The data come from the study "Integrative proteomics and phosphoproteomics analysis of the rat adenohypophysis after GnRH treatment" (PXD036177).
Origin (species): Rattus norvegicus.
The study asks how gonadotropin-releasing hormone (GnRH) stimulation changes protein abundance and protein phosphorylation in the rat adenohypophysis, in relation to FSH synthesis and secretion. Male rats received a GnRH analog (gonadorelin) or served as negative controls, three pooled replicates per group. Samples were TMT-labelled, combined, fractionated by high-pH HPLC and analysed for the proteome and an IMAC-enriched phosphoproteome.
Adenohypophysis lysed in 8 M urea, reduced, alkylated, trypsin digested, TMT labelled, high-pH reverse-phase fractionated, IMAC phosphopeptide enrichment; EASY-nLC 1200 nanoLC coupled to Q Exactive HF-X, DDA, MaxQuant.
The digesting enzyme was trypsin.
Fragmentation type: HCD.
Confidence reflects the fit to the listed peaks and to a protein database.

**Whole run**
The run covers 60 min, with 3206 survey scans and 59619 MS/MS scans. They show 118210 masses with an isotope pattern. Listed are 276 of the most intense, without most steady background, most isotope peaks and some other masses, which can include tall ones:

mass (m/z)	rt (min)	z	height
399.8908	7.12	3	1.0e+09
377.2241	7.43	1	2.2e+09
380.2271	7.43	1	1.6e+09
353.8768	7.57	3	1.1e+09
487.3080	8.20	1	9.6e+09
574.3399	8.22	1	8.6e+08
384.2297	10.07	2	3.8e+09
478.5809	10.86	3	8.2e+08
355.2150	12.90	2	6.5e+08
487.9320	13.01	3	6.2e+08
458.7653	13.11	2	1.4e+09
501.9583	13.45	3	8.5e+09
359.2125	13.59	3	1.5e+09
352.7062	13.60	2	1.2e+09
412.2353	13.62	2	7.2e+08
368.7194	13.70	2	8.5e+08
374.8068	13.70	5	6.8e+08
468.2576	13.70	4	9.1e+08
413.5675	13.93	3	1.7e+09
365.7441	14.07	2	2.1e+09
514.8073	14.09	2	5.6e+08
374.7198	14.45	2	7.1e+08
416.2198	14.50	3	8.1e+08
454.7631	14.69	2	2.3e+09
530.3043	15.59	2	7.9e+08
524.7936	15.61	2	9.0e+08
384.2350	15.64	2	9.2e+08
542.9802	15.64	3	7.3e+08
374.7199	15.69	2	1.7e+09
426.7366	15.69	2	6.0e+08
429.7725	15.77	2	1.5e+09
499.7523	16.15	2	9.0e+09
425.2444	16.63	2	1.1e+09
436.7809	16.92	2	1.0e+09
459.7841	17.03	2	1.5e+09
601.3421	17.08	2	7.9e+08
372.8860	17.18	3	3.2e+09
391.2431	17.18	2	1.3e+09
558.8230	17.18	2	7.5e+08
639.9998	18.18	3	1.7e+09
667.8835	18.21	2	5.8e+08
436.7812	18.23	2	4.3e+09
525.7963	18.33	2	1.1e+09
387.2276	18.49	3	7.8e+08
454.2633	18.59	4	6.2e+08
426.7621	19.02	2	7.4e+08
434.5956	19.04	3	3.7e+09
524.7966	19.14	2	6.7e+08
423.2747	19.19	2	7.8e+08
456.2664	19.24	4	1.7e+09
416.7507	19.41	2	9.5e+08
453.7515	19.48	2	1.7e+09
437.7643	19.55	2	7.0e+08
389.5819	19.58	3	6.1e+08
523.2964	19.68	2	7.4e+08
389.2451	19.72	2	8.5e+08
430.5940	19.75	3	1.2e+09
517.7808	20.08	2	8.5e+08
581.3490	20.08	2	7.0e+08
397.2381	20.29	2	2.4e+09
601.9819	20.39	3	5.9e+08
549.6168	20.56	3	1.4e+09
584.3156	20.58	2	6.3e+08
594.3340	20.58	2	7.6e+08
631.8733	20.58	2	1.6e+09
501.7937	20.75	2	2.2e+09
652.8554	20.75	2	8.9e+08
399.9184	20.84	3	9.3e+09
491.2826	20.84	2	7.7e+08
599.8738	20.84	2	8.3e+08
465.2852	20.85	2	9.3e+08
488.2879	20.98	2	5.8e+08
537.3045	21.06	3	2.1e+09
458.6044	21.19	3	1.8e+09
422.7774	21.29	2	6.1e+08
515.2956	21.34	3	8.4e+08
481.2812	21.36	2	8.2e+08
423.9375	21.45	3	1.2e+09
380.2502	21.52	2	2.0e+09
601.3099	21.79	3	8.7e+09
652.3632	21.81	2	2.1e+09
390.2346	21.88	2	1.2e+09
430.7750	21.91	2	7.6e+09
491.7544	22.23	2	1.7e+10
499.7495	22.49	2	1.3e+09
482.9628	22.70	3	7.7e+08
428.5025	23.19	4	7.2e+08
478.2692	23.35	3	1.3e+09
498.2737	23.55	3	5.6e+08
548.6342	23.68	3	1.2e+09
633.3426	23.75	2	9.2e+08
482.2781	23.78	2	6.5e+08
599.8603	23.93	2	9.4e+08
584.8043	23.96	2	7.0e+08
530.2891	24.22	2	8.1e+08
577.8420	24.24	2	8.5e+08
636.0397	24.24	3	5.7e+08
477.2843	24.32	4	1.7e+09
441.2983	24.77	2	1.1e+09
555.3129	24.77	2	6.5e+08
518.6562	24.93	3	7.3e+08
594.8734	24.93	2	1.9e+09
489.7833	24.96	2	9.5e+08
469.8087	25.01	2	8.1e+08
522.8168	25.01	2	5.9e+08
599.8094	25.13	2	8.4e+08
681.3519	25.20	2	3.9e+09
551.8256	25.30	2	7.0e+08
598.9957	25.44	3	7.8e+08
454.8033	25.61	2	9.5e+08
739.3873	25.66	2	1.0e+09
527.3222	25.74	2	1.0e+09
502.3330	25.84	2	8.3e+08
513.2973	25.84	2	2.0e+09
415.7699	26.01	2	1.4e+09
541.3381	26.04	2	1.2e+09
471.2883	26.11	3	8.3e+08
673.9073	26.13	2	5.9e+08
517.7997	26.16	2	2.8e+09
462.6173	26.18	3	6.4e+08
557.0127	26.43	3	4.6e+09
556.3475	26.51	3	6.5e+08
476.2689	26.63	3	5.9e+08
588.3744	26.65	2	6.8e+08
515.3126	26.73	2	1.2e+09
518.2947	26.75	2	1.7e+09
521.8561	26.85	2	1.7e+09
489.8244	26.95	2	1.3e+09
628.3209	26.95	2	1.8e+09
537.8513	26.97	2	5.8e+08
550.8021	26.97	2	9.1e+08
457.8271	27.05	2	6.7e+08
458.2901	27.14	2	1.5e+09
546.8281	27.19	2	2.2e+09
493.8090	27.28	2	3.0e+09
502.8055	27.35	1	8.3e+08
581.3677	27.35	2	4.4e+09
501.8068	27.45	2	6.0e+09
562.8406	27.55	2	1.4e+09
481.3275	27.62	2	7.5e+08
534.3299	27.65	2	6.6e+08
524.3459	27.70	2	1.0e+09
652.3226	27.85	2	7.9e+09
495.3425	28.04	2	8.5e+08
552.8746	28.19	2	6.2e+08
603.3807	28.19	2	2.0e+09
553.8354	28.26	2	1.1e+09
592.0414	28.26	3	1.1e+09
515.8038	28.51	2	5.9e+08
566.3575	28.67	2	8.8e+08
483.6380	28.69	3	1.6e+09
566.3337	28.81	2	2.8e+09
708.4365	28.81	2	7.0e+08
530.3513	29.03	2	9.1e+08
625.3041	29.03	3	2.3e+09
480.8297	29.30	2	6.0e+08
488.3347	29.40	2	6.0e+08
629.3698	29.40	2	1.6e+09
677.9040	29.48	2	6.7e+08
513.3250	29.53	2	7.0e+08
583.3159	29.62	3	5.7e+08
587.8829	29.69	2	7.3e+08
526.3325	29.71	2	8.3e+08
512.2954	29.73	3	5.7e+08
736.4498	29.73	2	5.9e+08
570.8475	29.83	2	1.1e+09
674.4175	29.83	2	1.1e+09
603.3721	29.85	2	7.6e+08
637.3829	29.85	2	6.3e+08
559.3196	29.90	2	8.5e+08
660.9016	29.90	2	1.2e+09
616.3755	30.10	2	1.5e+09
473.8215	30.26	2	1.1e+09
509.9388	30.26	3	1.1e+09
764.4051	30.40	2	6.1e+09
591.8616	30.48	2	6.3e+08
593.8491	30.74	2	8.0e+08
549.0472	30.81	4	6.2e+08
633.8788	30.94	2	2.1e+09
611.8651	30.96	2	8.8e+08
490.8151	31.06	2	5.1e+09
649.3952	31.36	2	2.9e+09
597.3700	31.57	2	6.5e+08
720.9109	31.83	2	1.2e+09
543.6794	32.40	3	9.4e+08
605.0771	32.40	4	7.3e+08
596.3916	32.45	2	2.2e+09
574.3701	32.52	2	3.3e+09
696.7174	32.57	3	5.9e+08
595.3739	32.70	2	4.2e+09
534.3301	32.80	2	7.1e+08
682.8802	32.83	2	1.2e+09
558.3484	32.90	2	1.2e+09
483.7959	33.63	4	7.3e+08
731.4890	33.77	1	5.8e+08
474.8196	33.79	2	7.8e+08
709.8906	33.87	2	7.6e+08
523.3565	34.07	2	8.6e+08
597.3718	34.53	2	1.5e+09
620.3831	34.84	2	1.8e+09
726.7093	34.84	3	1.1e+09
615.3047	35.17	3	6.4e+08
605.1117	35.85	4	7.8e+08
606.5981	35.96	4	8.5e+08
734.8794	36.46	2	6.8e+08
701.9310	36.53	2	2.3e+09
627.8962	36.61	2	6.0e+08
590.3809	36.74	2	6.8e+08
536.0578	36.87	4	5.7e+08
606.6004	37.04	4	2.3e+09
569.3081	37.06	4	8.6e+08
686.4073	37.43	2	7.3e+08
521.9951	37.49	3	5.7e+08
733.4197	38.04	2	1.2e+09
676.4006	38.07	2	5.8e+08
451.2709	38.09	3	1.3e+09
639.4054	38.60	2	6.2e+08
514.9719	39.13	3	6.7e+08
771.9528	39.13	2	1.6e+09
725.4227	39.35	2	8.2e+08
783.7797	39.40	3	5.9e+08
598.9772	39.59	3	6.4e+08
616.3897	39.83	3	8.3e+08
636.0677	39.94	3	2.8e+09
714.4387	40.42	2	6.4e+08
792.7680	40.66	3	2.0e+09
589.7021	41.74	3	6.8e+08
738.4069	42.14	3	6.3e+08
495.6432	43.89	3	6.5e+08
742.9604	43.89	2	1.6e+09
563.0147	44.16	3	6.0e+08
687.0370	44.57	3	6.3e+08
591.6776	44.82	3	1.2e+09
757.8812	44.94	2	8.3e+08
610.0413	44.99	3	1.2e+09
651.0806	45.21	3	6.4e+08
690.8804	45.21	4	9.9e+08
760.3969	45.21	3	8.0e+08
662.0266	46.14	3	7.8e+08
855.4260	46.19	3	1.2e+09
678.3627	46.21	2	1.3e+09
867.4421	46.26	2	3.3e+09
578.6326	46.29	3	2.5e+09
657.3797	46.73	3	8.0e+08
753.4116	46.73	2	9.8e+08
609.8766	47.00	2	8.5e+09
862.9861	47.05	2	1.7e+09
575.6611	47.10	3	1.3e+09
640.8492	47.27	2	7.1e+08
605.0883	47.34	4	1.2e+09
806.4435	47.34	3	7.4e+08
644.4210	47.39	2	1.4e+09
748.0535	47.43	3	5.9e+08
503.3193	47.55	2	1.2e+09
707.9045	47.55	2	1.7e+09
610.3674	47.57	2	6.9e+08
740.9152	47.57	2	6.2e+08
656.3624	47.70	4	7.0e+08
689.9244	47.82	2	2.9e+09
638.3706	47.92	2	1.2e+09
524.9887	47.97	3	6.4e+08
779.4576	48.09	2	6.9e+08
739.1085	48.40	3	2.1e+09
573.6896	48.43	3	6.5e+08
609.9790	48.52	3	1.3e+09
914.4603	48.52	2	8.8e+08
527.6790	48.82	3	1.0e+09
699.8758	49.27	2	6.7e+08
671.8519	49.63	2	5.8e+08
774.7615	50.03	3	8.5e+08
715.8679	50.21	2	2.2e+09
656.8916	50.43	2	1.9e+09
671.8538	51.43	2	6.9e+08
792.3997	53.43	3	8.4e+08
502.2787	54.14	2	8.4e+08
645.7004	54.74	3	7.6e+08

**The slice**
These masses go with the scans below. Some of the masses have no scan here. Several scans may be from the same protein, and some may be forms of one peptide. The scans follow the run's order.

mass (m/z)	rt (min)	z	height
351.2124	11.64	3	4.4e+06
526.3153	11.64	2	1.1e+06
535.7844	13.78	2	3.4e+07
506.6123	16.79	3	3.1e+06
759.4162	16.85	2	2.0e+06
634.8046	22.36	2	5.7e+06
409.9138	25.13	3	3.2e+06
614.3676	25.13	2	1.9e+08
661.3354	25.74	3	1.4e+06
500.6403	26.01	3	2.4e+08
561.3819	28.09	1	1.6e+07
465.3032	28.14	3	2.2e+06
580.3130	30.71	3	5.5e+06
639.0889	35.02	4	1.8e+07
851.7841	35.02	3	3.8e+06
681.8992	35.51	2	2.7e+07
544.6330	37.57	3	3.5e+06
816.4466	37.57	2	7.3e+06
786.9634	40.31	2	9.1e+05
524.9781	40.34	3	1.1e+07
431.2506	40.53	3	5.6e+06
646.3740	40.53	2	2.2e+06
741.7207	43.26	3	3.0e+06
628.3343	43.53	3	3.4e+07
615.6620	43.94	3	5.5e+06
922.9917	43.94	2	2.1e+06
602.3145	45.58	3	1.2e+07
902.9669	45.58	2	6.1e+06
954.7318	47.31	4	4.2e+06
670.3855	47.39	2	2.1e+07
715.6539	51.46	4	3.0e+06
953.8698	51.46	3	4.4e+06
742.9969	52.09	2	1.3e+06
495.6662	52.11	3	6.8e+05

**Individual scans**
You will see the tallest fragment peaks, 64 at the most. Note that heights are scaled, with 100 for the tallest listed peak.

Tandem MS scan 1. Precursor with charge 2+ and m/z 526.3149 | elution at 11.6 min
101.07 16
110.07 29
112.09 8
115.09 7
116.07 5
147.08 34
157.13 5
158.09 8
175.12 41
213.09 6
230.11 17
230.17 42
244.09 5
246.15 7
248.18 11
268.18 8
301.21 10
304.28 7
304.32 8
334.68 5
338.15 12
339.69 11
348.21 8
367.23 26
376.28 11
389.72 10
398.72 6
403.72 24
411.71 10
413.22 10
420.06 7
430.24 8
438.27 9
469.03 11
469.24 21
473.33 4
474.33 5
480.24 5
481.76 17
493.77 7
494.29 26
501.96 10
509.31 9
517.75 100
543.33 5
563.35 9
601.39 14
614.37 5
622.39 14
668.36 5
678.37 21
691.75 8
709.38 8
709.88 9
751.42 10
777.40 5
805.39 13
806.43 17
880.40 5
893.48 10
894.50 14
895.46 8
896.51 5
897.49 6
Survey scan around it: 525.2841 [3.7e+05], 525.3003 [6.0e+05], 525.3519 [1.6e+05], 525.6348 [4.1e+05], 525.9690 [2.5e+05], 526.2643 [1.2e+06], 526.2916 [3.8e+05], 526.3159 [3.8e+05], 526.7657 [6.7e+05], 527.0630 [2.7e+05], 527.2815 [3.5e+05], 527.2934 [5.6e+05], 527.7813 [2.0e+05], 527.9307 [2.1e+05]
Interpretation: (+229.16)-AHALPGTR, probability 0.99
Peak identities: [(175.12, "y1+"), (430.24, "y4+"), (543.33, "y5+"), (614.37, "y6+"), (751.42, "y7+"), (301.21, "b1+"), (438.27, "b2+"), (509.31, "b3+"), (622.39, "b4+"), (158.09, "y1-NH3+"), (413.22, "y4-NH3+"), (110.07, "immonium H"), (112.09, "immonium R-NH3"), (230.17, "intact tag")]

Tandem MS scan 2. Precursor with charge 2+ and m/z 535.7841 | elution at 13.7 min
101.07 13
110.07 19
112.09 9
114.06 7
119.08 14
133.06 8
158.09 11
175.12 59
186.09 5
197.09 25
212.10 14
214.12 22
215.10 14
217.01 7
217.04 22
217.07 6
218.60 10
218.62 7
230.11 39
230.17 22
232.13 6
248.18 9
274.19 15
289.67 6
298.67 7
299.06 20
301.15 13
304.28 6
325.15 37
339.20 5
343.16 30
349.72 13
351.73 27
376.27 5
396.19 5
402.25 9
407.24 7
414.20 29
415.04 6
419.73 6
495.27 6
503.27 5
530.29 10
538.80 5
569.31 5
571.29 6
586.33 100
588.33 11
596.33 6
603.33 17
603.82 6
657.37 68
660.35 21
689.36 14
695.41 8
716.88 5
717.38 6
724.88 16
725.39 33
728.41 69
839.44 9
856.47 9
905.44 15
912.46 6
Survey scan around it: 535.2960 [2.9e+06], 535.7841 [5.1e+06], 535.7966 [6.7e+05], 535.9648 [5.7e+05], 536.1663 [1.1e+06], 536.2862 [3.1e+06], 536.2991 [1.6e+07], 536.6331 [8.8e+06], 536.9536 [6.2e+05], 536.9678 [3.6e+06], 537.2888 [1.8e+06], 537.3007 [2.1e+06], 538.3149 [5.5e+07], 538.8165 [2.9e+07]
Interpretation: (+42.01)-ATQAAPASGVR, probability 0.99
Peak identities: [(175.12, "y1+"), (274.19, "y2+"), (586.33, "y6+"), (657.37, "y7+"), (728.41, "y8+"), (856.47, "y9+"), (114.06, "b1+"), (215.10, "b2+"), (343.16, "b3+"), (414.20, "b4+"), (158.09, "y1-NH3+"), (569.31, "y6-NH3+"), (839.44, "y9-NH3+"), (419.73, "y9-H2O++"), (197.09, "b2-H2O+"), (325.15, "b3-H2O+"), (396.19, "b4-H2O+"), (212.10, "int. TQ-H2O"), (230.11, "int. TQ"), (301.15, "int. TQA"), (101.07, "immonium Q"), (112.09, "immonium R-NH3")]

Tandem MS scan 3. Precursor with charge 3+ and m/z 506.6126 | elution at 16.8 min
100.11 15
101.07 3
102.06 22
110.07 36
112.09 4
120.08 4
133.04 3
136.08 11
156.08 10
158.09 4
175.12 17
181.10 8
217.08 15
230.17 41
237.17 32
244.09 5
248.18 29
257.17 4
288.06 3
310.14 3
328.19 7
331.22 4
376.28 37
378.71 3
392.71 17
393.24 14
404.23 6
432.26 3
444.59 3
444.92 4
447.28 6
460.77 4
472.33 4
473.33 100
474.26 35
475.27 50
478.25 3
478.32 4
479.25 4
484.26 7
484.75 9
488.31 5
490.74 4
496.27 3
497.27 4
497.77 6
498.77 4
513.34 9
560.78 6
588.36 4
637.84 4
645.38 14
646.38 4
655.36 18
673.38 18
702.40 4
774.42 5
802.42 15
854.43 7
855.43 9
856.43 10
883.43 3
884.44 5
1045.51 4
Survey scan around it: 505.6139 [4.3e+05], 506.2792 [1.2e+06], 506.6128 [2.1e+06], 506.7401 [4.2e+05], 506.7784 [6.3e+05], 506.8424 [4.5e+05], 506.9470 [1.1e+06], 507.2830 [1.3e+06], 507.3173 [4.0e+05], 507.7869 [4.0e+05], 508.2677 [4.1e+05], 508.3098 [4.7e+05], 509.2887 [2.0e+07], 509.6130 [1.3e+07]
Interpretation: (+229.16)-SSAPTEAGDPK(+229.16), probability 0.99
Peak identities: [(376.28, "y1+"), (473.33, "y2+"), (237.17, "y2++"), (588.36, "y3+"), (645.38, "y4+"), (404.23, "b2+"), (475.27, "b3+"), (673.38, "b5+"), (802.42, "b6+"), (1045.51, "b9+"), (655.36, "b5-H2O+"), (447.28, "a3+"), (774.42, "a6+"), (244.09, "int. AGD"), (102.06, "immonium E"), (230.17, "intact tag")]

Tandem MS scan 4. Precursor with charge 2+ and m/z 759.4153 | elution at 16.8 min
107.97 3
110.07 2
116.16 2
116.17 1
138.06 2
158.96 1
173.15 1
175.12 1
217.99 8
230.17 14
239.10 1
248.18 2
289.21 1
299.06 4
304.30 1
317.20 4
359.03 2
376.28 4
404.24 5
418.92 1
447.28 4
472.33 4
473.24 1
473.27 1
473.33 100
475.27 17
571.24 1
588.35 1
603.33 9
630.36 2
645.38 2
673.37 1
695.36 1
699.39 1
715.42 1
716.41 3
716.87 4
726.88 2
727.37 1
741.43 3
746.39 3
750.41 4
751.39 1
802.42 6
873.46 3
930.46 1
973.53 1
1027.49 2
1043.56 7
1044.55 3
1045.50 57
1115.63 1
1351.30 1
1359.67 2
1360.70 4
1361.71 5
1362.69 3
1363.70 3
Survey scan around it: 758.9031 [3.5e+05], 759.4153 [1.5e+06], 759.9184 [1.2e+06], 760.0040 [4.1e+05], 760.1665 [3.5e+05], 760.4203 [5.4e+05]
Same neutral mass as scan 3, at another charge and at about the same time. Shared peaks include that scan's b3+, b5+, b6+, b9+, y1+, y2+, y3+ and y4+.
Interpretation: (+229.16)-SSAPTEAGDPK(+229.16), probability 0.99
Peak identities: [(376.28, "y1+"), (473.33, "y2+"), (588.35, "y3+"), (645.38, "y4+"), (716.41, "y5+"), (1043.56, "y8+"), (317.20, "b1+"), (404.24, "b2+"), (475.27, "b3+"), (673.37, "b5+"), (802.42, "b6+"), (873.46, "b7+"), (930.46, "b8+"), (1045.50, "b9+"), (699.39, "y5-NH3+"), (1027.49, "b9-H2O+"), (289.21, "a1+"), (447.28, "a3+"), (750.41, "precursor-H2O++"), (571.24, "int. PTEAGD"), (230.17, "intact tag")]

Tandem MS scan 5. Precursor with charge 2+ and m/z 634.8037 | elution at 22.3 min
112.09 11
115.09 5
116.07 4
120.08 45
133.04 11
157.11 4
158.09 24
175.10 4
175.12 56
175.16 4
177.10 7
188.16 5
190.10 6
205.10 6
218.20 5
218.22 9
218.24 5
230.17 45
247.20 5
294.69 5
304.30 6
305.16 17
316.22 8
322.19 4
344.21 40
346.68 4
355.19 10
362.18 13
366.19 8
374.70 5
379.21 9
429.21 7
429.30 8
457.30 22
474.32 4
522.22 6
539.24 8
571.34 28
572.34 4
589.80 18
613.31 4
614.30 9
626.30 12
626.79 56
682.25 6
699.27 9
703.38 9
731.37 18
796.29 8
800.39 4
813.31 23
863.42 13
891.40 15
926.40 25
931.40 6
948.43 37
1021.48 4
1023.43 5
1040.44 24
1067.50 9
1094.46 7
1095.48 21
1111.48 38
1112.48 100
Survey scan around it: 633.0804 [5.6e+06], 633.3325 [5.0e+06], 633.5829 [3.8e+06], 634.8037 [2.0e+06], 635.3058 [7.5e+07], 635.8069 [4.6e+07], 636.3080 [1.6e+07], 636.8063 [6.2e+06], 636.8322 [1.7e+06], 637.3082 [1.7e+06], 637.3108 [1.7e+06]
Interpretation: no peptide assigned
Some peaks fit a peptide that may have been co-isolated: (+229.16)-NLNC(+57.02)C(+57.02)GFR (2+), giving y1+ 175.12, y2+ 322.19, y3+ 379.21, b2+ 457.30, y4+ 539.24, b3+ 571.34, y5+ 699.27, b4+ 731.37, y6+ 813.31, b5+ 891.40, y7+ 926.40, b6+ 948.43

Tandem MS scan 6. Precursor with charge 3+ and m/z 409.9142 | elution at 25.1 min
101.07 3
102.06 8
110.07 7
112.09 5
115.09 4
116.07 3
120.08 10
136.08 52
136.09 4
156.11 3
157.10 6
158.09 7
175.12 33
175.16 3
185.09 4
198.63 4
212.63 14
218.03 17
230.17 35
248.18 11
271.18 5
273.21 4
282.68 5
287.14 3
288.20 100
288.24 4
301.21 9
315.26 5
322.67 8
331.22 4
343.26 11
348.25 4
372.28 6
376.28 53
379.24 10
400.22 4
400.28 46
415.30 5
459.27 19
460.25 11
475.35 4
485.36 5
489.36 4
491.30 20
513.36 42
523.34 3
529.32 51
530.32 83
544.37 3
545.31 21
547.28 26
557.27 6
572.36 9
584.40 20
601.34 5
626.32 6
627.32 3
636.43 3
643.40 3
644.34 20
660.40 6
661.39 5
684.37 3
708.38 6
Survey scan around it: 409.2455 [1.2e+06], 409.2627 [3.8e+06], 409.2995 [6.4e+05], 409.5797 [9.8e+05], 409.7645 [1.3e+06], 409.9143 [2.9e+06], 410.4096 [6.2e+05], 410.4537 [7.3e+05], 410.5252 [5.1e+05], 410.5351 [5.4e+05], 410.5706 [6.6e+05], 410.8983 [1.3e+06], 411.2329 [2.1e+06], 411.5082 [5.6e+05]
Interpretation: (+229.16)-AVIAPSGVER, probability 0.99
Peak identities: [(175.12, "y1+"), (460.25, "y4+"), (547.28, "y5+"), (644.34, "y6+"), (322.67, "y6++"), (301.21, "b1+"), (400.28, "b2+"), (513.36, "b3+"), (584.40, "b4+"), (158.09, "y1-NH3+"), (287.14, "y2-NH3+"), (626.32, "y6-H2O+"), (273.21, "a1+"), (372.28, "a2+"), (485.36, "a3+"), (102.06, "immonium E"), (112.09, "immonium R-NH3"), (230.17, "intact tag")]

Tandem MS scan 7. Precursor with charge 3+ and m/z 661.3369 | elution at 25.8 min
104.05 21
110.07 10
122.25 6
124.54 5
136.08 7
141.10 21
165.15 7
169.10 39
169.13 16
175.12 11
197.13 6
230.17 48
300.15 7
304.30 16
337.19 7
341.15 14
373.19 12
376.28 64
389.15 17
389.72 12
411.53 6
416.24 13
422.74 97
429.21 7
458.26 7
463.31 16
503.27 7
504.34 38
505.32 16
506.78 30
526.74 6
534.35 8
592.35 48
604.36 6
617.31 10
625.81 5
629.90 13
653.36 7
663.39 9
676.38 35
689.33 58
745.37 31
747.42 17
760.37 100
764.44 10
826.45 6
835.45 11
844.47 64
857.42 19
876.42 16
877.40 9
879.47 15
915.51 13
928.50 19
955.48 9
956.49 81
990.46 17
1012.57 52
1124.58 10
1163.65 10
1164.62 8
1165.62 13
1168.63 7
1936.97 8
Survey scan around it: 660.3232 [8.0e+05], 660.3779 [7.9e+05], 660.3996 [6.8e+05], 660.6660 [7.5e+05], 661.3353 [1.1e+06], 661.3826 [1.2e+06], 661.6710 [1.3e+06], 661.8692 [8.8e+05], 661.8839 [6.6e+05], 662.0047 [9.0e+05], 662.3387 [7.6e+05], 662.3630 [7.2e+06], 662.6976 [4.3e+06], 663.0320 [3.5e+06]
Interpretation: (+229.16)-GESNQMNLDTASEK(+229.16), probability 0.99
Peak identities: [(376.28, "y1+"), (505.32, "y2+"), (592.35, "y3+"), (663.39, "y4+"), (764.44, "y5+"), (879.47, "y6+"), (416.24, "b2+"), (503.27, "b3+"), (617.31, "b4+"), (745.37, "b5+"), (876.42, "b6+"), (990.46, "b7+"), (747.42, "y5-NH3+"), (104.05, "immonium M"), (230.17, "intact tag")]

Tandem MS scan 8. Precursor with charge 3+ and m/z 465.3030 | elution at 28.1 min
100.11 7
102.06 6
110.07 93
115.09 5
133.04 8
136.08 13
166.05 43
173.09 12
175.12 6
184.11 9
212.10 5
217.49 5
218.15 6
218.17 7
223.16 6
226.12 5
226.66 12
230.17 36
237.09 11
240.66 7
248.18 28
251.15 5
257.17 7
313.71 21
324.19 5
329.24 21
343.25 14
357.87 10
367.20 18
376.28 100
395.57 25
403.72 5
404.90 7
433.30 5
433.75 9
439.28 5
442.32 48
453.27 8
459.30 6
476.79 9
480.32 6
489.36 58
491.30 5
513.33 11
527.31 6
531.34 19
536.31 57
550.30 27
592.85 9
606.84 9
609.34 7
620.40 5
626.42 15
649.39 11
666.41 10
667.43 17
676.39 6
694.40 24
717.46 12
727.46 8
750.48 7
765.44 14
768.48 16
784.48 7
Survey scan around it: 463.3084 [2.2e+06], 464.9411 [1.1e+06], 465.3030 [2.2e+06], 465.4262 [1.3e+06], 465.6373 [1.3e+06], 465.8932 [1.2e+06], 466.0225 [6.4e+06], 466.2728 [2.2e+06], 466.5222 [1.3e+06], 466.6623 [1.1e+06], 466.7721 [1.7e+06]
Interpretation: (+229.16)-VIPQTHIK(+229.16), probability 0.99
Peak identities: [(376.28, "y1+"), (489.36, "y2+"), (626.42, "y3+"), (313.71, "y3++"), (727.46, "y4+"), (476.79, "y6++"), (329.24, "b1+"), (442.32, "b2+"), (667.43, "b4+"), (768.48, "b5+"), (750.48, "b5-H2O+"), (459.30, "precursor-H2O+++"), (223.16, "int. HI-CO"), (226.12, "int. PQ"), (251.15, "int. HI"), (110.07, "immonium H"), (230.17, "intact tag")]

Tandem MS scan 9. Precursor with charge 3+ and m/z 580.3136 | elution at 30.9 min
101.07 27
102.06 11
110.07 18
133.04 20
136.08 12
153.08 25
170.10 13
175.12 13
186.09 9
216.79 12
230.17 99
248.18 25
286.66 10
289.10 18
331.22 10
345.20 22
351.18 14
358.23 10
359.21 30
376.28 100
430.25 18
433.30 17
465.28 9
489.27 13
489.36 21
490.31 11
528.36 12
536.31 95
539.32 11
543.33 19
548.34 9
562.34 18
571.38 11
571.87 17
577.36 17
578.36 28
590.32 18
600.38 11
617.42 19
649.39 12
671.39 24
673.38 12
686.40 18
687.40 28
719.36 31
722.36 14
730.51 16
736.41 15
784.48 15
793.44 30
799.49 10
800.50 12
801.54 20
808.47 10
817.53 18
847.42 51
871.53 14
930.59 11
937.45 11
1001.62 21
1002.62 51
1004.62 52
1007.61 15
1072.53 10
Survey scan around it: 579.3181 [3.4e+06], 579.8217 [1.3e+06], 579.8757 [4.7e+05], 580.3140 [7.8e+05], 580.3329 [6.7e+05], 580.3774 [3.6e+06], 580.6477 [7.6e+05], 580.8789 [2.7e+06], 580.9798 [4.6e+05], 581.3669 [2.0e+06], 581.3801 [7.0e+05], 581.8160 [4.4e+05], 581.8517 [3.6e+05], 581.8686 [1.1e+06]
Interpretation: (+229.16)-QMTEQVGSIC(+57.02)K(+229.16), probability 0.99
Peak identities: [(376.28, "y1+"), (536.31, "y2+"), (649.39, "y3+"), (793.44, "y5+"), (358.23, "b1+"), (489.27, "b2+"), (590.32, "b3+"), (719.36, "b4+"), (847.42, "b5+"), (1072.53, "b8-H2O+"), (101.07, "immonium Q"), (102.06, "immonium E"), (133.04, "immonium C(cam)"), (230.17, "intact tag")]

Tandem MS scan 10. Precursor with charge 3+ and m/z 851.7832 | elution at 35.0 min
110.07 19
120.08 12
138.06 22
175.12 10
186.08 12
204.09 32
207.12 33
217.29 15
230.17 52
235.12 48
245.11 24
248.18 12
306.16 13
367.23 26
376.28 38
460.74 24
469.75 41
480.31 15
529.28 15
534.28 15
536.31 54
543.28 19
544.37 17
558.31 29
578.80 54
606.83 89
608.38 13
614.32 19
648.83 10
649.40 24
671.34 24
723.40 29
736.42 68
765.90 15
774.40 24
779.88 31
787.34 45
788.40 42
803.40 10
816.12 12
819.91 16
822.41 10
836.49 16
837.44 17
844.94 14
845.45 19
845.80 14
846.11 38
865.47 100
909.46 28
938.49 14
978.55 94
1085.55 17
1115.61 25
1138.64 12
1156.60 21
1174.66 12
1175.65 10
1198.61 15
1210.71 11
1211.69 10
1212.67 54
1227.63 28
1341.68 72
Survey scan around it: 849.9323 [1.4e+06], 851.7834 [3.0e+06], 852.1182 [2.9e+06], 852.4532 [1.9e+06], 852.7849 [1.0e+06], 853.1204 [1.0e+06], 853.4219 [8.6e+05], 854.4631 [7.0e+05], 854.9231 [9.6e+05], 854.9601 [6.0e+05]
Interpretation: (+229.16)-HLQDNTFAANPHLESLC(+57.02)K(+229.16), probability 0.99
Peak identities: [(376.28, "y1+"), (536.31, "y2+"), (736.42, "y4+"), (865.47, "y5+"), (978.55, "y6+"), (1115.61, "y7+"), (558.31, "y7++"), (1212.67, "y8+"), (606.83, "y8++"), (367.23, "b1+"), (480.31, "b2+"), (608.38, "b3+"), (723.40, "b4+"), (837.44, "b5+"), (938.49, "b6+"), (469.75, "b6++"), (1085.55, "b7+"), (543.28, "b7++"), (1156.60, "b8+"), (578.80, "b8++"), (1227.63, "b9+"), (614.32, "b9++"), (1341.68, "b10+"), (671.34, "b10++"), (788.40, "b12++"), (844.94, "b13++"), (909.46, "b14++"), (460.74, "b6-H2O++"), (534.28, "b7-H2O++"), (779.88, "b12-NH3++"), (846.11, "precursor-NH3+++"), (207.12, "int. PH-CO"), (235.12, "int. PH"), (110.07, "immonium H"), (120.08, "immonium F"), (230.17, "intact tag"), (845.45, "b13++ iso1")]

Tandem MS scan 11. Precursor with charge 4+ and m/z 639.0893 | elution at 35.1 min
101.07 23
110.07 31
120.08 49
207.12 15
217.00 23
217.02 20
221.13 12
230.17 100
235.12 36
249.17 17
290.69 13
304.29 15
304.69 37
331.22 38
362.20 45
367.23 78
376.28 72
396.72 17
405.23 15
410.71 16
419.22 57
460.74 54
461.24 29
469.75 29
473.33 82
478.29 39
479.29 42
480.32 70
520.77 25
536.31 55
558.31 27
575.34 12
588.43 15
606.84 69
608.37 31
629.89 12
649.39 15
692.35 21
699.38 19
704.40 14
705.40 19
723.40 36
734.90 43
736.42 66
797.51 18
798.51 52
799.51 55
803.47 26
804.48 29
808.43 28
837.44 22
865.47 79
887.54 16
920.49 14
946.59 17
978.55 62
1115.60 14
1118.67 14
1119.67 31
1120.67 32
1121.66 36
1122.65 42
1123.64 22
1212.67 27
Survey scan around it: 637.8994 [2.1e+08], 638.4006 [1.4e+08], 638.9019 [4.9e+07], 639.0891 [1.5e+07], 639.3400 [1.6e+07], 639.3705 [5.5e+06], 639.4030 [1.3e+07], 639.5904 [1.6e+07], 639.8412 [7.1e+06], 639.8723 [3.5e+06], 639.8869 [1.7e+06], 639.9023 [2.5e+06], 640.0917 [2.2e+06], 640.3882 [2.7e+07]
The same neutral mass as scan 10, in a different charge state and at about the same time. Shared peaks include that scan's y2+, y4+, y5+, y6+, y7+, y7++, y8+ and y8++.
Interpretation: (+229.16)-HLQDNTFAANPHLESLC(+57.02)K(+229.16), probability 0.99
Peak identities: [(376.28, "y1+"), (536.31, "y2+"), (649.39, "y3+"), (736.42, "y4+"), (865.47, "y5+"), (978.55, "y6+"), (1115.60, "y7+"), (558.31, "y7++"), (1212.67, "y8+"), (606.84, "y8++"), (699.38, "y10++"), (734.90, "y11++"), (808.43, "y12++"), (367.23, "b1+"), (480.32, "b2+"), (608.37, "b3+"), (304.69, "b3++"), (723.40, "b4+"), (362.20, "b4++"), (837.44, "b5+"), (419.22, "b5++"), (469.75, "b6++"), (705.40, "b4-H2O+"), (410.71, "b5-NH3++"), (920.49, "b6-H2O+"), (460.74, "b6-H2O++"), (461.24, "b6-NH3++"), (207.12, "int. PH-CO"), (235.12, "int. PH"), (101.07, "immonium Q"), (110.07, "immonium H"), (120.08, "immonium F"), (230.17, "intact tag")]

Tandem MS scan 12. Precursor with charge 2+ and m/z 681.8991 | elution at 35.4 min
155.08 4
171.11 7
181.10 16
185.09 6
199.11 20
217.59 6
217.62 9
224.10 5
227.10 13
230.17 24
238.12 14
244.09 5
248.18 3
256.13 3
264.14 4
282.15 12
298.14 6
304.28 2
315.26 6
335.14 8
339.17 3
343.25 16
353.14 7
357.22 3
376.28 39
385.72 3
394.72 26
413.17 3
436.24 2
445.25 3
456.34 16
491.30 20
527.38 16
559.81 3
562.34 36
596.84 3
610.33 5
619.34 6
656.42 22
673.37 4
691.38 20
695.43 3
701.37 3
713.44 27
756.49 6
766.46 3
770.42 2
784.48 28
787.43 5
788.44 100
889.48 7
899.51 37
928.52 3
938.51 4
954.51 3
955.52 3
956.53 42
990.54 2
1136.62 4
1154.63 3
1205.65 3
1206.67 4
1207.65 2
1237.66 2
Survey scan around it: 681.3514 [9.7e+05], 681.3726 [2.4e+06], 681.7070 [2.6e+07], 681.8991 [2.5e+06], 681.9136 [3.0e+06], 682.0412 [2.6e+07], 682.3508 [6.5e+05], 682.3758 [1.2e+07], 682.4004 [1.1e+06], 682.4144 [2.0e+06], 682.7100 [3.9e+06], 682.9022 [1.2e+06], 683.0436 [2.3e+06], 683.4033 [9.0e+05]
Interpretation: (+229.16)-LEEELSGK(+229.16), probability 0.40 or none of these, probability 0.60
Peak identities: [(376.28, "y1+"), (343.25, "b1+"), (315.26, "a1+"), (673.37, "precursor-NH3++"), (230.17, "intact tag")]

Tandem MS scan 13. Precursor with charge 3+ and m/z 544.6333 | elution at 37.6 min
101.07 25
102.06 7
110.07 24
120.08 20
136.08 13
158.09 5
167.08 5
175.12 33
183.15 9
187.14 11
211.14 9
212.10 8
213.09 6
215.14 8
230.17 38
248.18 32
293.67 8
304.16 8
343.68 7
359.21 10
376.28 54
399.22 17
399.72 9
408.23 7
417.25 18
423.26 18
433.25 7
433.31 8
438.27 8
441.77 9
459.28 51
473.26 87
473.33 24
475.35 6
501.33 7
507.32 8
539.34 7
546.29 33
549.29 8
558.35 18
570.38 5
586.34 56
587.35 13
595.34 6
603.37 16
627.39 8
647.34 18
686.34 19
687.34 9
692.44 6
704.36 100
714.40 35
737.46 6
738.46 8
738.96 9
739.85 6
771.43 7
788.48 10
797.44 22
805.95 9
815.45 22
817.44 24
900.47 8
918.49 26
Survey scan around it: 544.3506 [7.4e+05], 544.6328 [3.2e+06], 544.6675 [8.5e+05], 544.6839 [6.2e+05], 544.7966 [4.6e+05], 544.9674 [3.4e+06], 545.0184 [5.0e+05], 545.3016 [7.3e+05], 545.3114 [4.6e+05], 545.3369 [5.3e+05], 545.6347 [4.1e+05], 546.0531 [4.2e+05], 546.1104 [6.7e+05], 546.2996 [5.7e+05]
Interpretation: (+229.16)-ENLQTLGTEIER, probability 0.99
Peak identities: [(175.12, "y1+"), (304.16, "y2+"), (417.25, "y3+"), (546.29, "y4+"), (647.34, "y5+"), (704.36, "y6+"), (817.44, "y7+"), (918.49, "y8+"), (359.21, "b1+"), (473.26, "b2+"), (586.34, "b3+"), (714.40, "b4+"), (815.45, "b5+"), (158.09, "y1-NH3+"), (686.34, "y6-H2O+"), (687.34, "y6-NH3+"), (343.68, "y6-H2O++"), (900.47, "y8-H2O+"), (797.44, "b5-H2O+"), (558.35, "a3+"), (187.14, "int. TL-CO"), (215.14, "int. TL"), (101.07, "immonium Q"), (102.06, "immonium E"), (230.17, "intact tag")]

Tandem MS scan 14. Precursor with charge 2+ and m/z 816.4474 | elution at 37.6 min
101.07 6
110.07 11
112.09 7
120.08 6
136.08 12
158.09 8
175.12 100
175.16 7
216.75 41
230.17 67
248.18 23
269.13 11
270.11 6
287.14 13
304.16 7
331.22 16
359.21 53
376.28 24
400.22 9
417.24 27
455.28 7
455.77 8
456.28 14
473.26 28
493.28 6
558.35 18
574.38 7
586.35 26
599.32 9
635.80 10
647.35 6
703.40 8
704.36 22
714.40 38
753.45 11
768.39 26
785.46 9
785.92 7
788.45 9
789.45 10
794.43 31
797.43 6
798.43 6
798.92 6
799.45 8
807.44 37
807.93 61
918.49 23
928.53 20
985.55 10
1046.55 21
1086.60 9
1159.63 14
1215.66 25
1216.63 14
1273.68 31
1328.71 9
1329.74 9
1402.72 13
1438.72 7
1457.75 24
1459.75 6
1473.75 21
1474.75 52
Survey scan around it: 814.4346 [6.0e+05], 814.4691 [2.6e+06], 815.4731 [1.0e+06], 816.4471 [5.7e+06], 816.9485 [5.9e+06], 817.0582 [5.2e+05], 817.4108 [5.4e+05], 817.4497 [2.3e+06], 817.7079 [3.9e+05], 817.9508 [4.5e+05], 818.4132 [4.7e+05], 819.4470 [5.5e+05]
Same neutral mass as scan 13, in a different charge state and at about the same time. Shared peaks include scan 13's b3+, b4+, y1+, y2+, y3+, y5+, y6+ and y8+.
Interpretation: (+229.16)-ENLQTLGTEIER, probability 0.99
Peak identities: [(175.12, "y1+"), (304.16, "y2+"), (417.24, "y3+"), (647.35, "y5+"), (704.36, "y6+"), (918.49, "y8+"), (1046.55, "y9+"), (1159.63, "y10+"), (1273.68, "y11+"), (359.21, "b1+"), (473.26, "b2+"), (586.35, "b3+"), (714.40, "b4+"), (928.53, "b6+"), (985.55, "b7+"), (1086.60, "b8+"), (1215.66, "b9+"), (1328.71, "b10+"), (1457.75, "b11+"), (158.09, "y1-NH3+"), (287.14, "y2-NH3+"), (400.22, "y3-NH3+"), (799.45, "y7-H2O+"), (797.43, "b5-H2O+"), (798.43, "b5-NH3+"), (331.22, "a1+"), (558.35, "a3+"), (807.44, "precursor-H2O++"), (807.93, "precursor-NH3++"), (456.28, "int. LQTL"), (101.07, "immonium Q"), (112.09, "immonium R-NH3"), (230.17, "intact tag")]

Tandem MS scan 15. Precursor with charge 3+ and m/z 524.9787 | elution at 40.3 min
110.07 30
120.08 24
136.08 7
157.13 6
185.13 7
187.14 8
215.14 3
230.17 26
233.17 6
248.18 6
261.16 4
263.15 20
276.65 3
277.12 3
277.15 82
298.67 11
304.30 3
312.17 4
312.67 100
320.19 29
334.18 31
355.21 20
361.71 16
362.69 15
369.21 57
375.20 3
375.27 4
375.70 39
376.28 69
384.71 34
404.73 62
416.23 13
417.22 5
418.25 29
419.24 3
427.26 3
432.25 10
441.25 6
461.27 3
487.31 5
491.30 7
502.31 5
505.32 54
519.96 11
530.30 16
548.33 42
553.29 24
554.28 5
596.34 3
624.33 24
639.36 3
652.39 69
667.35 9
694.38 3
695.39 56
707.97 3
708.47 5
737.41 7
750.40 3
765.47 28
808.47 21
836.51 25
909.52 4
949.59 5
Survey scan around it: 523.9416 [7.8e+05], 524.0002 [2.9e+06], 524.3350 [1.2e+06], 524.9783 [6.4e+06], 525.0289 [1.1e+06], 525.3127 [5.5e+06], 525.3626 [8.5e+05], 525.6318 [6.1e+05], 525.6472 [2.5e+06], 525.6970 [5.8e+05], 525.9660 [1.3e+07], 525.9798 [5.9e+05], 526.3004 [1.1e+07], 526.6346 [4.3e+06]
Interpretation: (+229.16)-GEHALALFEK(+229.16), probability 0.99
Peak identities: [(376.28, "y1+"), (505.32, "y2+"), (652.39, "y3+"), (765.47, "y4+"), (836.51, "y5+"), (949.59, "y6+"), (416.23, "b2+"), (553.29, "b3+"), (277.15, "b3++"), (624.33, "b4+"), (312.67, "b4++"), (737.41, "b5+"), (369.21, "b5++"), (404.73, "b6++"), (461.27, "b7++"), (487.31, "y2-H2O+"), (502.31, "y7-NH3++"), (596.34, "a4+"), (157.13, "int. AL-CO"), (185.13, "int. AL"), (233.17, "int. LF-CO"), (261.16, "int. LF"), (277.12, "int. FE"), (110.07, "immonium H"), (120.08, "immonium F"), (230.17, "intact tag")]

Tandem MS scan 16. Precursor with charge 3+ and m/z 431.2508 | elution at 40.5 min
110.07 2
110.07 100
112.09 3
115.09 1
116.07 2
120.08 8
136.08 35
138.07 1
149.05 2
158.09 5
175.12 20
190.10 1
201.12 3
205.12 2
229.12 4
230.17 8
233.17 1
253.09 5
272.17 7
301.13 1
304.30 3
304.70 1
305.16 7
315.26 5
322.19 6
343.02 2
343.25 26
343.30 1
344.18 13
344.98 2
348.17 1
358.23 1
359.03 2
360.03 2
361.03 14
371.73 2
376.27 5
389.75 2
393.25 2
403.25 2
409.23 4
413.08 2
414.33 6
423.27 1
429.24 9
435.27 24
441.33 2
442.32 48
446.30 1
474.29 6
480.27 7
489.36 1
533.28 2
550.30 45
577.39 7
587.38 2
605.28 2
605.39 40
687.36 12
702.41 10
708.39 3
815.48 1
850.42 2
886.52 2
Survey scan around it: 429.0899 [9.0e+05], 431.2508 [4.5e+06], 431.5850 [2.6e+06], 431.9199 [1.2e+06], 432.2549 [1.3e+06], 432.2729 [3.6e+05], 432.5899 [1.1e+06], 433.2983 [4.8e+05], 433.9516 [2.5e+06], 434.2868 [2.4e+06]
Interpretation: (+229.16)-LVYHDLFR, probability 0.99
Peak identities: [(175.12, "y1+"), (322.19, "y2+"), (435.27, "y3+"), (550.30, "y4+"), (687.36, "y5+"), (344.18, "y5++"), (850.42, "y6+"), (343.25, "b1+"), (442.32, "b2+"), (605.39, "b3+"), (371.73, "b4++"), (429.24, "b5++"), (158.09, "y1-NH3+"), (305.16, "y2-NH3+"), (533.28, "y4-NH3+"), (587.38, "b3-H2O+"), (315.26, "a1+"), (414.33, "a2+"), (577.39, "a3+"), (201.12, "int. DL-CO"), (229.12, "int. DL"), (253.09, "int. HD"), (301.13, "int. YH"), (110.07, "immonium H"), (112.09, "immonium R-NH3"), (120.08, "immonium F"), (136.08, "immonium Y"), (230.17, "intact tag")]

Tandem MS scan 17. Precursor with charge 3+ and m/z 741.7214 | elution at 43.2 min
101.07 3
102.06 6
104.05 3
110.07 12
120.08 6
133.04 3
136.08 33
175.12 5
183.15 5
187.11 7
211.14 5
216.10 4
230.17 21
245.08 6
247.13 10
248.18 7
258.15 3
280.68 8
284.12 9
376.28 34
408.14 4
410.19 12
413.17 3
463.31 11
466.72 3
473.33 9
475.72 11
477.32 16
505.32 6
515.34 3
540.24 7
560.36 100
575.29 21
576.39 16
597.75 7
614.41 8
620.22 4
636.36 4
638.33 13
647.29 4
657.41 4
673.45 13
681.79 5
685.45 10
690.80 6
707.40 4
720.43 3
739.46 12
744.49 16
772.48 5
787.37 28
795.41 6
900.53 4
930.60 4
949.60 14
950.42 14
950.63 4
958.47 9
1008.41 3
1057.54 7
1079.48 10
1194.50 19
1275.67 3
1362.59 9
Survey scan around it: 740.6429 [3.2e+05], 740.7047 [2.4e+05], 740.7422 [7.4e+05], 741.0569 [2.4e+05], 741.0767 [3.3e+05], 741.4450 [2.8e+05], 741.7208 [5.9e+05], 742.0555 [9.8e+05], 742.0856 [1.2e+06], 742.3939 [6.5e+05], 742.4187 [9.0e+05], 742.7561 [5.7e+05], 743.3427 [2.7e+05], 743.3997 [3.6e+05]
Interpretation: (+229.16)-ETDPDYEDVSVALPSK(+229.16), probability 0.99
Peak identities: [(376.28, "y1+"), (463.31, "y2+"), (560.36, "y3+"), (280.68, "y3++"), (673.45, "y4+"), (744.49, "y5+"), (575.29, "b3+"), (787.37, "b5+"), (950.42, "b6+"), (1079.48, "b7+"), (1194.50, "b8+"), (1362.59, "b10-H2O+"), (183.15, "int. LP-CO"), (187.11, "int. VS"), (211.14, "int. LP"), (245.08, "int. ED"), (258.15, "int. SVA"), (408.14, "int. DYE"), (620.22, "int. PDYED"), (102.06, "immonium E"), (136.08, "immonium Y"), (230.17, "intact tag")]

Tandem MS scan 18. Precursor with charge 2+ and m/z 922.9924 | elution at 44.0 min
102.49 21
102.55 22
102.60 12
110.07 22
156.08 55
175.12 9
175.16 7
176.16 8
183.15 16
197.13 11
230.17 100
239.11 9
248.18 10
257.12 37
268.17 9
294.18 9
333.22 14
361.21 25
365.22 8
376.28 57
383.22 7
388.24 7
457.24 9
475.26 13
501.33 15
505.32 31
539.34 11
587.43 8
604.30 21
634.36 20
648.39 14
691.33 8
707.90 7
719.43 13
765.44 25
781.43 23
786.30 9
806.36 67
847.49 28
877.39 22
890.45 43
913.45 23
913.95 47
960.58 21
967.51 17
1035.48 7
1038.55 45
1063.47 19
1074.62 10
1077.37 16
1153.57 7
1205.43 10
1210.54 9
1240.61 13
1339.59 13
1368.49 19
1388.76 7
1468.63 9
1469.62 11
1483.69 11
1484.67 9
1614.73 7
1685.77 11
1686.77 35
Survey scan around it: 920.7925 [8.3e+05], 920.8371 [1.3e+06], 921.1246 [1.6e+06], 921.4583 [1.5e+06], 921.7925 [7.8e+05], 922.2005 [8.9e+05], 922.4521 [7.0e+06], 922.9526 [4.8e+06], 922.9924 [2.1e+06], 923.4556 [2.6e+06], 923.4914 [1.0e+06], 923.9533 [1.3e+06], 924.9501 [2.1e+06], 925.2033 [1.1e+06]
Interpretation: (+229.16)-SALFAQINQGESITH, probability 0.99
Peak identities: [(156.08, "y1+"), (257.12, "y2+"), (457.24, "y4+"), (388.24, "b2+"), (501.33, "b3+"), (648.39, "b4+"), (719.43, "b5+"), (847.49, "b6+"), (960.58, "b7+"), (1074.62, "b8+"), (239.11, "y2-H2O+"), (110.07, "immonium H"), (230.17, "intact tag")]

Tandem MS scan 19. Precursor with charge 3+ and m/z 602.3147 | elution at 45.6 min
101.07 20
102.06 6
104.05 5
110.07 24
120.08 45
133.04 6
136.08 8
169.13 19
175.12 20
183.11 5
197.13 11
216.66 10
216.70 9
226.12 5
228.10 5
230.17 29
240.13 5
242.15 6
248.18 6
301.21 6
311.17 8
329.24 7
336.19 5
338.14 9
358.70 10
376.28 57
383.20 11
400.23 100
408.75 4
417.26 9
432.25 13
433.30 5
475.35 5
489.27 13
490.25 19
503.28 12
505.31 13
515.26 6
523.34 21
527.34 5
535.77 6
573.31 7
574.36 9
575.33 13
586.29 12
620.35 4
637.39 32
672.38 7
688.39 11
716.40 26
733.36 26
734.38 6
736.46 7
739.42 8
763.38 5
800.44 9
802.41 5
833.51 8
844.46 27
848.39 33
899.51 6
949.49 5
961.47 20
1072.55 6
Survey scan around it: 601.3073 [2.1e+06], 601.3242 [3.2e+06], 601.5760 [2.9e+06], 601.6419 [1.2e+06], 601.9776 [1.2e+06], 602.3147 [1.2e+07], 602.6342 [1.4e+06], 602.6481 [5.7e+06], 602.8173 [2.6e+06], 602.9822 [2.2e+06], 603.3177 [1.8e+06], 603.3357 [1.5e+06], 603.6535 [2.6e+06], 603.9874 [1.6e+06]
Interpretation: (+229.16)-AMGNLQIDFADPQR, probability 0.99
Peak identities: [(175.12, "y1+"), (400.23, "y3+"), (515.26, "y4+"), (586.29, "y5+"), (733.36, "y6+"), (848.39, "y7+"), (961.47, "y8+"), (301.21, "b1+"), (432.25, "b2+"), (489.27, "b3+"), (716.40, "b5+"), (844.46, "b6+"), (383.20, "y3-NH3+"), (226.12, "int. PQ"), (242.15, "int. LQ"), (101.07, "immonium Q"), (104.05, "immonium M"), (120.08, "immonium F"), (230.17, "intact tag")]

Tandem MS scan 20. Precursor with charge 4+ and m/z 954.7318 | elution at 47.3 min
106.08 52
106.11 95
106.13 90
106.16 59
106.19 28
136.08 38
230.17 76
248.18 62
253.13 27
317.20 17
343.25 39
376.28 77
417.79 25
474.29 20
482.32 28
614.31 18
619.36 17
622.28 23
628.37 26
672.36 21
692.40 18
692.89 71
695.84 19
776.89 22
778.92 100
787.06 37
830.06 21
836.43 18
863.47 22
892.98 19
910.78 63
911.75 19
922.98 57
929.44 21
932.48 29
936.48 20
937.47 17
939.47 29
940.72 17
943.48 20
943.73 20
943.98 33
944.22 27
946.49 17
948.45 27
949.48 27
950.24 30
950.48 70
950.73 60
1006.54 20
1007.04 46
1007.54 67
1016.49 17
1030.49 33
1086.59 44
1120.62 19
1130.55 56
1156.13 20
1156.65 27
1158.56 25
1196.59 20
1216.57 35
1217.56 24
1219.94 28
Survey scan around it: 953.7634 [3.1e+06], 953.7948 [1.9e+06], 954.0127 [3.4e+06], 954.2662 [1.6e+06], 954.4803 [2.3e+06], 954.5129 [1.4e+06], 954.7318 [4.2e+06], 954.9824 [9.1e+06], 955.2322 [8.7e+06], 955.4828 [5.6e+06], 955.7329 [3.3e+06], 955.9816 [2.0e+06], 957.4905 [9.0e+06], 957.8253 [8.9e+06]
Interpretation: (+229.16)-LMQQLQDLEEC(+57.02)REELDGDEYEETK(+229.16)K(+229.16), probability 0.99
Peak identities: [(376.28, "y1+"), (417.79, "y3++"), (482.32, "y4++"), (628.37, "y6++"), (692.89, "y7++"), (778.92, "y9++"), (836.43, "y10++"), (892.98, "y11++"), (787.06, "y15+++"), (830.06, "y16+++"), (910.78, "y18+++"), (1158.56, "y24+++"), (343.25, "b1+"), (474.29, "b2+"), (1086.59, "b7+"), (1016.49, "b14++"), (1130.55, "b16++"), (1216.57, "b18++"), (619.36, "y6-H2O++"), (950.24, "precursor-H2O++++"), (950.48, "precursor-NH3++++"), (136.08, "immonium Y"), (230.17, "intact tag"), (950.73, "precursor-NH3++++ iso1")]

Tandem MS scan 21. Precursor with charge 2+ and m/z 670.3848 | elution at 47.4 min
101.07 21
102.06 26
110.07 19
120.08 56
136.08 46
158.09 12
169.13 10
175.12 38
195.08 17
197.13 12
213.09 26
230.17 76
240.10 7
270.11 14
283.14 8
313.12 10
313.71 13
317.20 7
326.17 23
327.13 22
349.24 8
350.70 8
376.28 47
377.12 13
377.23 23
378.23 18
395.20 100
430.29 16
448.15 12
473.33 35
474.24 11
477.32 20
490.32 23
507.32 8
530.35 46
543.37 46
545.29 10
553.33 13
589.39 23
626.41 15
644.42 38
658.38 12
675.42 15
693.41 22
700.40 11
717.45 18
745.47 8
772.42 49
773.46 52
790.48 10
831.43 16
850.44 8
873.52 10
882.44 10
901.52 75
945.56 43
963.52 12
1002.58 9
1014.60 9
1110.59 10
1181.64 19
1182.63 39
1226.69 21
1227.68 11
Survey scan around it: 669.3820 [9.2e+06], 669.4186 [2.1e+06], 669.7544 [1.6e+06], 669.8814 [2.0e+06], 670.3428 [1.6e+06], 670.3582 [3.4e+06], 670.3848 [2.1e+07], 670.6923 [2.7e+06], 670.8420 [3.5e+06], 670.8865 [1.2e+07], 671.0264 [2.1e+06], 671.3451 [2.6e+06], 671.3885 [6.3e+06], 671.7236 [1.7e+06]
Interpretation: (+229.16)-FLVQLDGYR, probability 0.99
Peak identities: [(175.12, "y1+"), (395.20, "y3+"), (850.44, "y7+"), (963.52, "y8+"), (490.32, "b2+"), (589.39, "b3+"), (717.45, "b4+"), (945.56, "b6+"), (1002.58, "b7+"), (158.09, "y1-NH3+"), (349.24, "a1+"), (101.07, "immonium Q"), (120.08, "immonium F"), (136.08, "immonium Y"), (230.17, "intact tag")]
Probable co-eluting peptide: (+229.16)-WELNPGDGAFYGPK(+229.16) (3+), giving y1+ 376.28, y2+ 473.33, y3+ 530.35, b2+ 545.29, b3+ 658.38, y4+ 693.41, b4+ 772.42

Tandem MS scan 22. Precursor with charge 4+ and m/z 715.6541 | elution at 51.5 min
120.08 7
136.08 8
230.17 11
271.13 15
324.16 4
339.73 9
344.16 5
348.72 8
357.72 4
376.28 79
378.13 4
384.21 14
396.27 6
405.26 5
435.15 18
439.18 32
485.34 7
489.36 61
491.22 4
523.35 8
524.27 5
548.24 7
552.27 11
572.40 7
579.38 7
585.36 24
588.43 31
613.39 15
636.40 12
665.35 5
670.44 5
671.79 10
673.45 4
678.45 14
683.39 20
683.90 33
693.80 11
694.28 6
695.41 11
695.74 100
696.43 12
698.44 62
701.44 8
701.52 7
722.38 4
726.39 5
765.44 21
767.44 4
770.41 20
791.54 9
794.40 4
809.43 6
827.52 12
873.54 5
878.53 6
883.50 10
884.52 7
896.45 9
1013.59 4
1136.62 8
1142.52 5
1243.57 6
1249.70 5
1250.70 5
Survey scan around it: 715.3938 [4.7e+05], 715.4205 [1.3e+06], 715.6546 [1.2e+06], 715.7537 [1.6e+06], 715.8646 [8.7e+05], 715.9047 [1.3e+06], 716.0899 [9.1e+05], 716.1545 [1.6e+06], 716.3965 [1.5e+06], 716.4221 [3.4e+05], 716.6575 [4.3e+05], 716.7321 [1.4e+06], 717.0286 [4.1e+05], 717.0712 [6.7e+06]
Interpretation: (+229.16)-AALQTIGEDQGQNPYTELLVLK(+229.16), probability 0.90
Peak identities: [(376.28, "y1+"), (489.36, "y2+"), (588.43, "y3+"), (701.52, "y4+"), (485.34, "b3+"), (613.39, "b4+"), (827.52, "b6+"), (1013.59, "b8+"), (765.44, "y11-NH3++"), (696.43, "b5-H2O+"), (491.22, "int. PYTE"), (136.08, "immonium Y"), (230.17, "intact tag")]

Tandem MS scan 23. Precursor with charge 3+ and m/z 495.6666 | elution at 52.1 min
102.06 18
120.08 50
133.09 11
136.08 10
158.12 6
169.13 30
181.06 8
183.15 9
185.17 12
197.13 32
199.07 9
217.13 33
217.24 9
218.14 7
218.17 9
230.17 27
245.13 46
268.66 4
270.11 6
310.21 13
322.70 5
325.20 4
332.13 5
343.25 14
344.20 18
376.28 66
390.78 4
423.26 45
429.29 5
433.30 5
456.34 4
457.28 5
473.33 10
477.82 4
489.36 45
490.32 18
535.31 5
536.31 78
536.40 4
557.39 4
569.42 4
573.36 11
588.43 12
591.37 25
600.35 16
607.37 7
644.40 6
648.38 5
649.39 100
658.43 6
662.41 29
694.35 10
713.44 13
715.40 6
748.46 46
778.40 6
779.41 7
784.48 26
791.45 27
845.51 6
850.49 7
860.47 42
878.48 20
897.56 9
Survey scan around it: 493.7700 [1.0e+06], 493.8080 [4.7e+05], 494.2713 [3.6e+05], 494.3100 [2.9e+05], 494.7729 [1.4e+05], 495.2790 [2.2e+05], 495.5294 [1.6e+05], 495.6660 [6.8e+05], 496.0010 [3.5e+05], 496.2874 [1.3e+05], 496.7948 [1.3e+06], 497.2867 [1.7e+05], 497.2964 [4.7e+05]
Interpretation: (+229.16)-LQELALVLK(+229.16), probability 0.99
Peak identities: [(376.28, "y1+"), (489.36, "y2+"), (588.43, "y3+"), (343.25, "b1+"), (600.35, "b3+"), (713.44, "b4+"), (784.48, "b5+"), (897.56, "b6+"), (102.06, "immonium E"), (230.17, "intact tag")]

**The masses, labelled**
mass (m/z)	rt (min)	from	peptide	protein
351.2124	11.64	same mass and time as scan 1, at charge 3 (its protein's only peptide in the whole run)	(+229.16)-AHALPGTR	Bsn (rests on one peptide)
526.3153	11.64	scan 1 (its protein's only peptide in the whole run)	(+229.16)-AHALPGTR	Bsn (rests on one peptide)
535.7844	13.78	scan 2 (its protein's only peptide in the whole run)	(+42.01)-ATQAAPASGVR	Yipf3 (rests on one peptide)
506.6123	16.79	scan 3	(+229.16)-SSAPTEAGDPK(+229.16)	Ccdc186
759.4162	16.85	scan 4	(+229.16)-SSAPTEAGDPK(+229.16)	Ccdc186
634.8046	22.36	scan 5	unlabelled	-
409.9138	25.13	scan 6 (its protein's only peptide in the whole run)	(+229.16)-AVIAPSGVER	Ndufb11 (rests on one peptide)
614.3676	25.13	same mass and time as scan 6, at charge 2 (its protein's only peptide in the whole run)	(+229.16)-AVIAPSGVER	Ndufb11 (rests on one peptide)
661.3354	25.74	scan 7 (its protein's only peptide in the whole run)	(+229.16)-GESNQMNLDTASEK(+229.16)	Rnf2 (rests on one peptide)
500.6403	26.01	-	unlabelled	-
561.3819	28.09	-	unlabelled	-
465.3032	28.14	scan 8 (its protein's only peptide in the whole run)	(+229.16)-VIPQTHIK(+229.16)	Gemin4 (rests on one peptide)
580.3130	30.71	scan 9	(+229.16)-QMTEQVGSIC(+57.02)K(+229.16)	Nup85
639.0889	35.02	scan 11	(+229.16)-HLQDNTFAANPHLESLC(+57.02)K(+229.16)	Nup85
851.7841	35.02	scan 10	(+229.16)-HLQDNTFAANPHLESLC(+57.02)K(+229.16)	Nup85
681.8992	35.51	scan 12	(+229.16)-LEEELSGK(+229.16) (only a guess)	Nup85, if the peptide is right
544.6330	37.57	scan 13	(+229.16)-ENLQTLGTEIER	Ccdc186
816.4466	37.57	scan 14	(+229.16)-ENLQTLGTEIER	Ccdc186
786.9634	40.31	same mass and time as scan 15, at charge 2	(+229.16)-GEHALALFEK(+229.16)	Ccdc186
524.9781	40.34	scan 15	(+229.16)-GEHALALFEK(+229.16)	Ccdc186
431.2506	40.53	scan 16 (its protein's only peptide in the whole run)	(+229.16)-LVYHDLFR	Elp5 (rests on one peptide)
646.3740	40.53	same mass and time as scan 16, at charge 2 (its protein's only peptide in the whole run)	(+229.16)-LVYHDLFR	Elp5 (rests on one peptide)
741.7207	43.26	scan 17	(+229.16)-ETDPDYEDVSVALPSK(+229.16)	Yeats2
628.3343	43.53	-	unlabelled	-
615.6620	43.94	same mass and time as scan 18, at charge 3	(+229.16)-SALFAQINQGESITH	Cap1
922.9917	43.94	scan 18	(+229.16)-SALFAQINQGESITH	Cap1
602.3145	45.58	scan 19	(+229.16)-AMGNLQIDFADPQR	Gnai2
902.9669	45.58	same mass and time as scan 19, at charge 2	(+229.16)-AMGNLQIDFADPQR	Gnai2
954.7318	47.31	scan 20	(+229.16)-LMQQLQDLEEC(+57.02)REELDGDEYEETK(+229.16)K(+229.16)	Lzic
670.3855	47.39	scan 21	(+229.16)-FLVQLDGYR	Wdr41
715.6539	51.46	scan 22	(+229.16)-AALQTIGEDQGQNPYTELLVLK(+229.16)	Wdr41
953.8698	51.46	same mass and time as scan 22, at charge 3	(+229.16)-AALQTIGEDQGQNPYTELLVLK(+229.16)	Wdr41
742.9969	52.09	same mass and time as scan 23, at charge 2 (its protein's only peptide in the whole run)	(+229.16)-LQELALVLK(+229.16)	Tmem120a (rests on one peptide)
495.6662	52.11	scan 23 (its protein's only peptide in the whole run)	(+229.16)-LQELALVLK(+229.16)	Tmem120a (rests on one peptide)

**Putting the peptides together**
- Scans 3, 4, 13, 14 and 15: 3 peptides of Ccdc186 (Ccdc186, A0ABZ3NNW6). These scans cover residues 147-157, 211-220 and 896-907 of its 922 residues.
- Scans 9, 10 and 11: 2 peptides of Nuclear pore complex protein Nup85 (Nup85, Q4QQS8). These scans cover residues 268-285 and 461-471 of its 656 residues. Scan 12 may belong here too.
- Scans 21 and 22: 2 peptides of WD repeat-containing protein 41 (Wdr41, B2RYI7). These scans cover residues 19-40 and 48-56 of its 460 residues.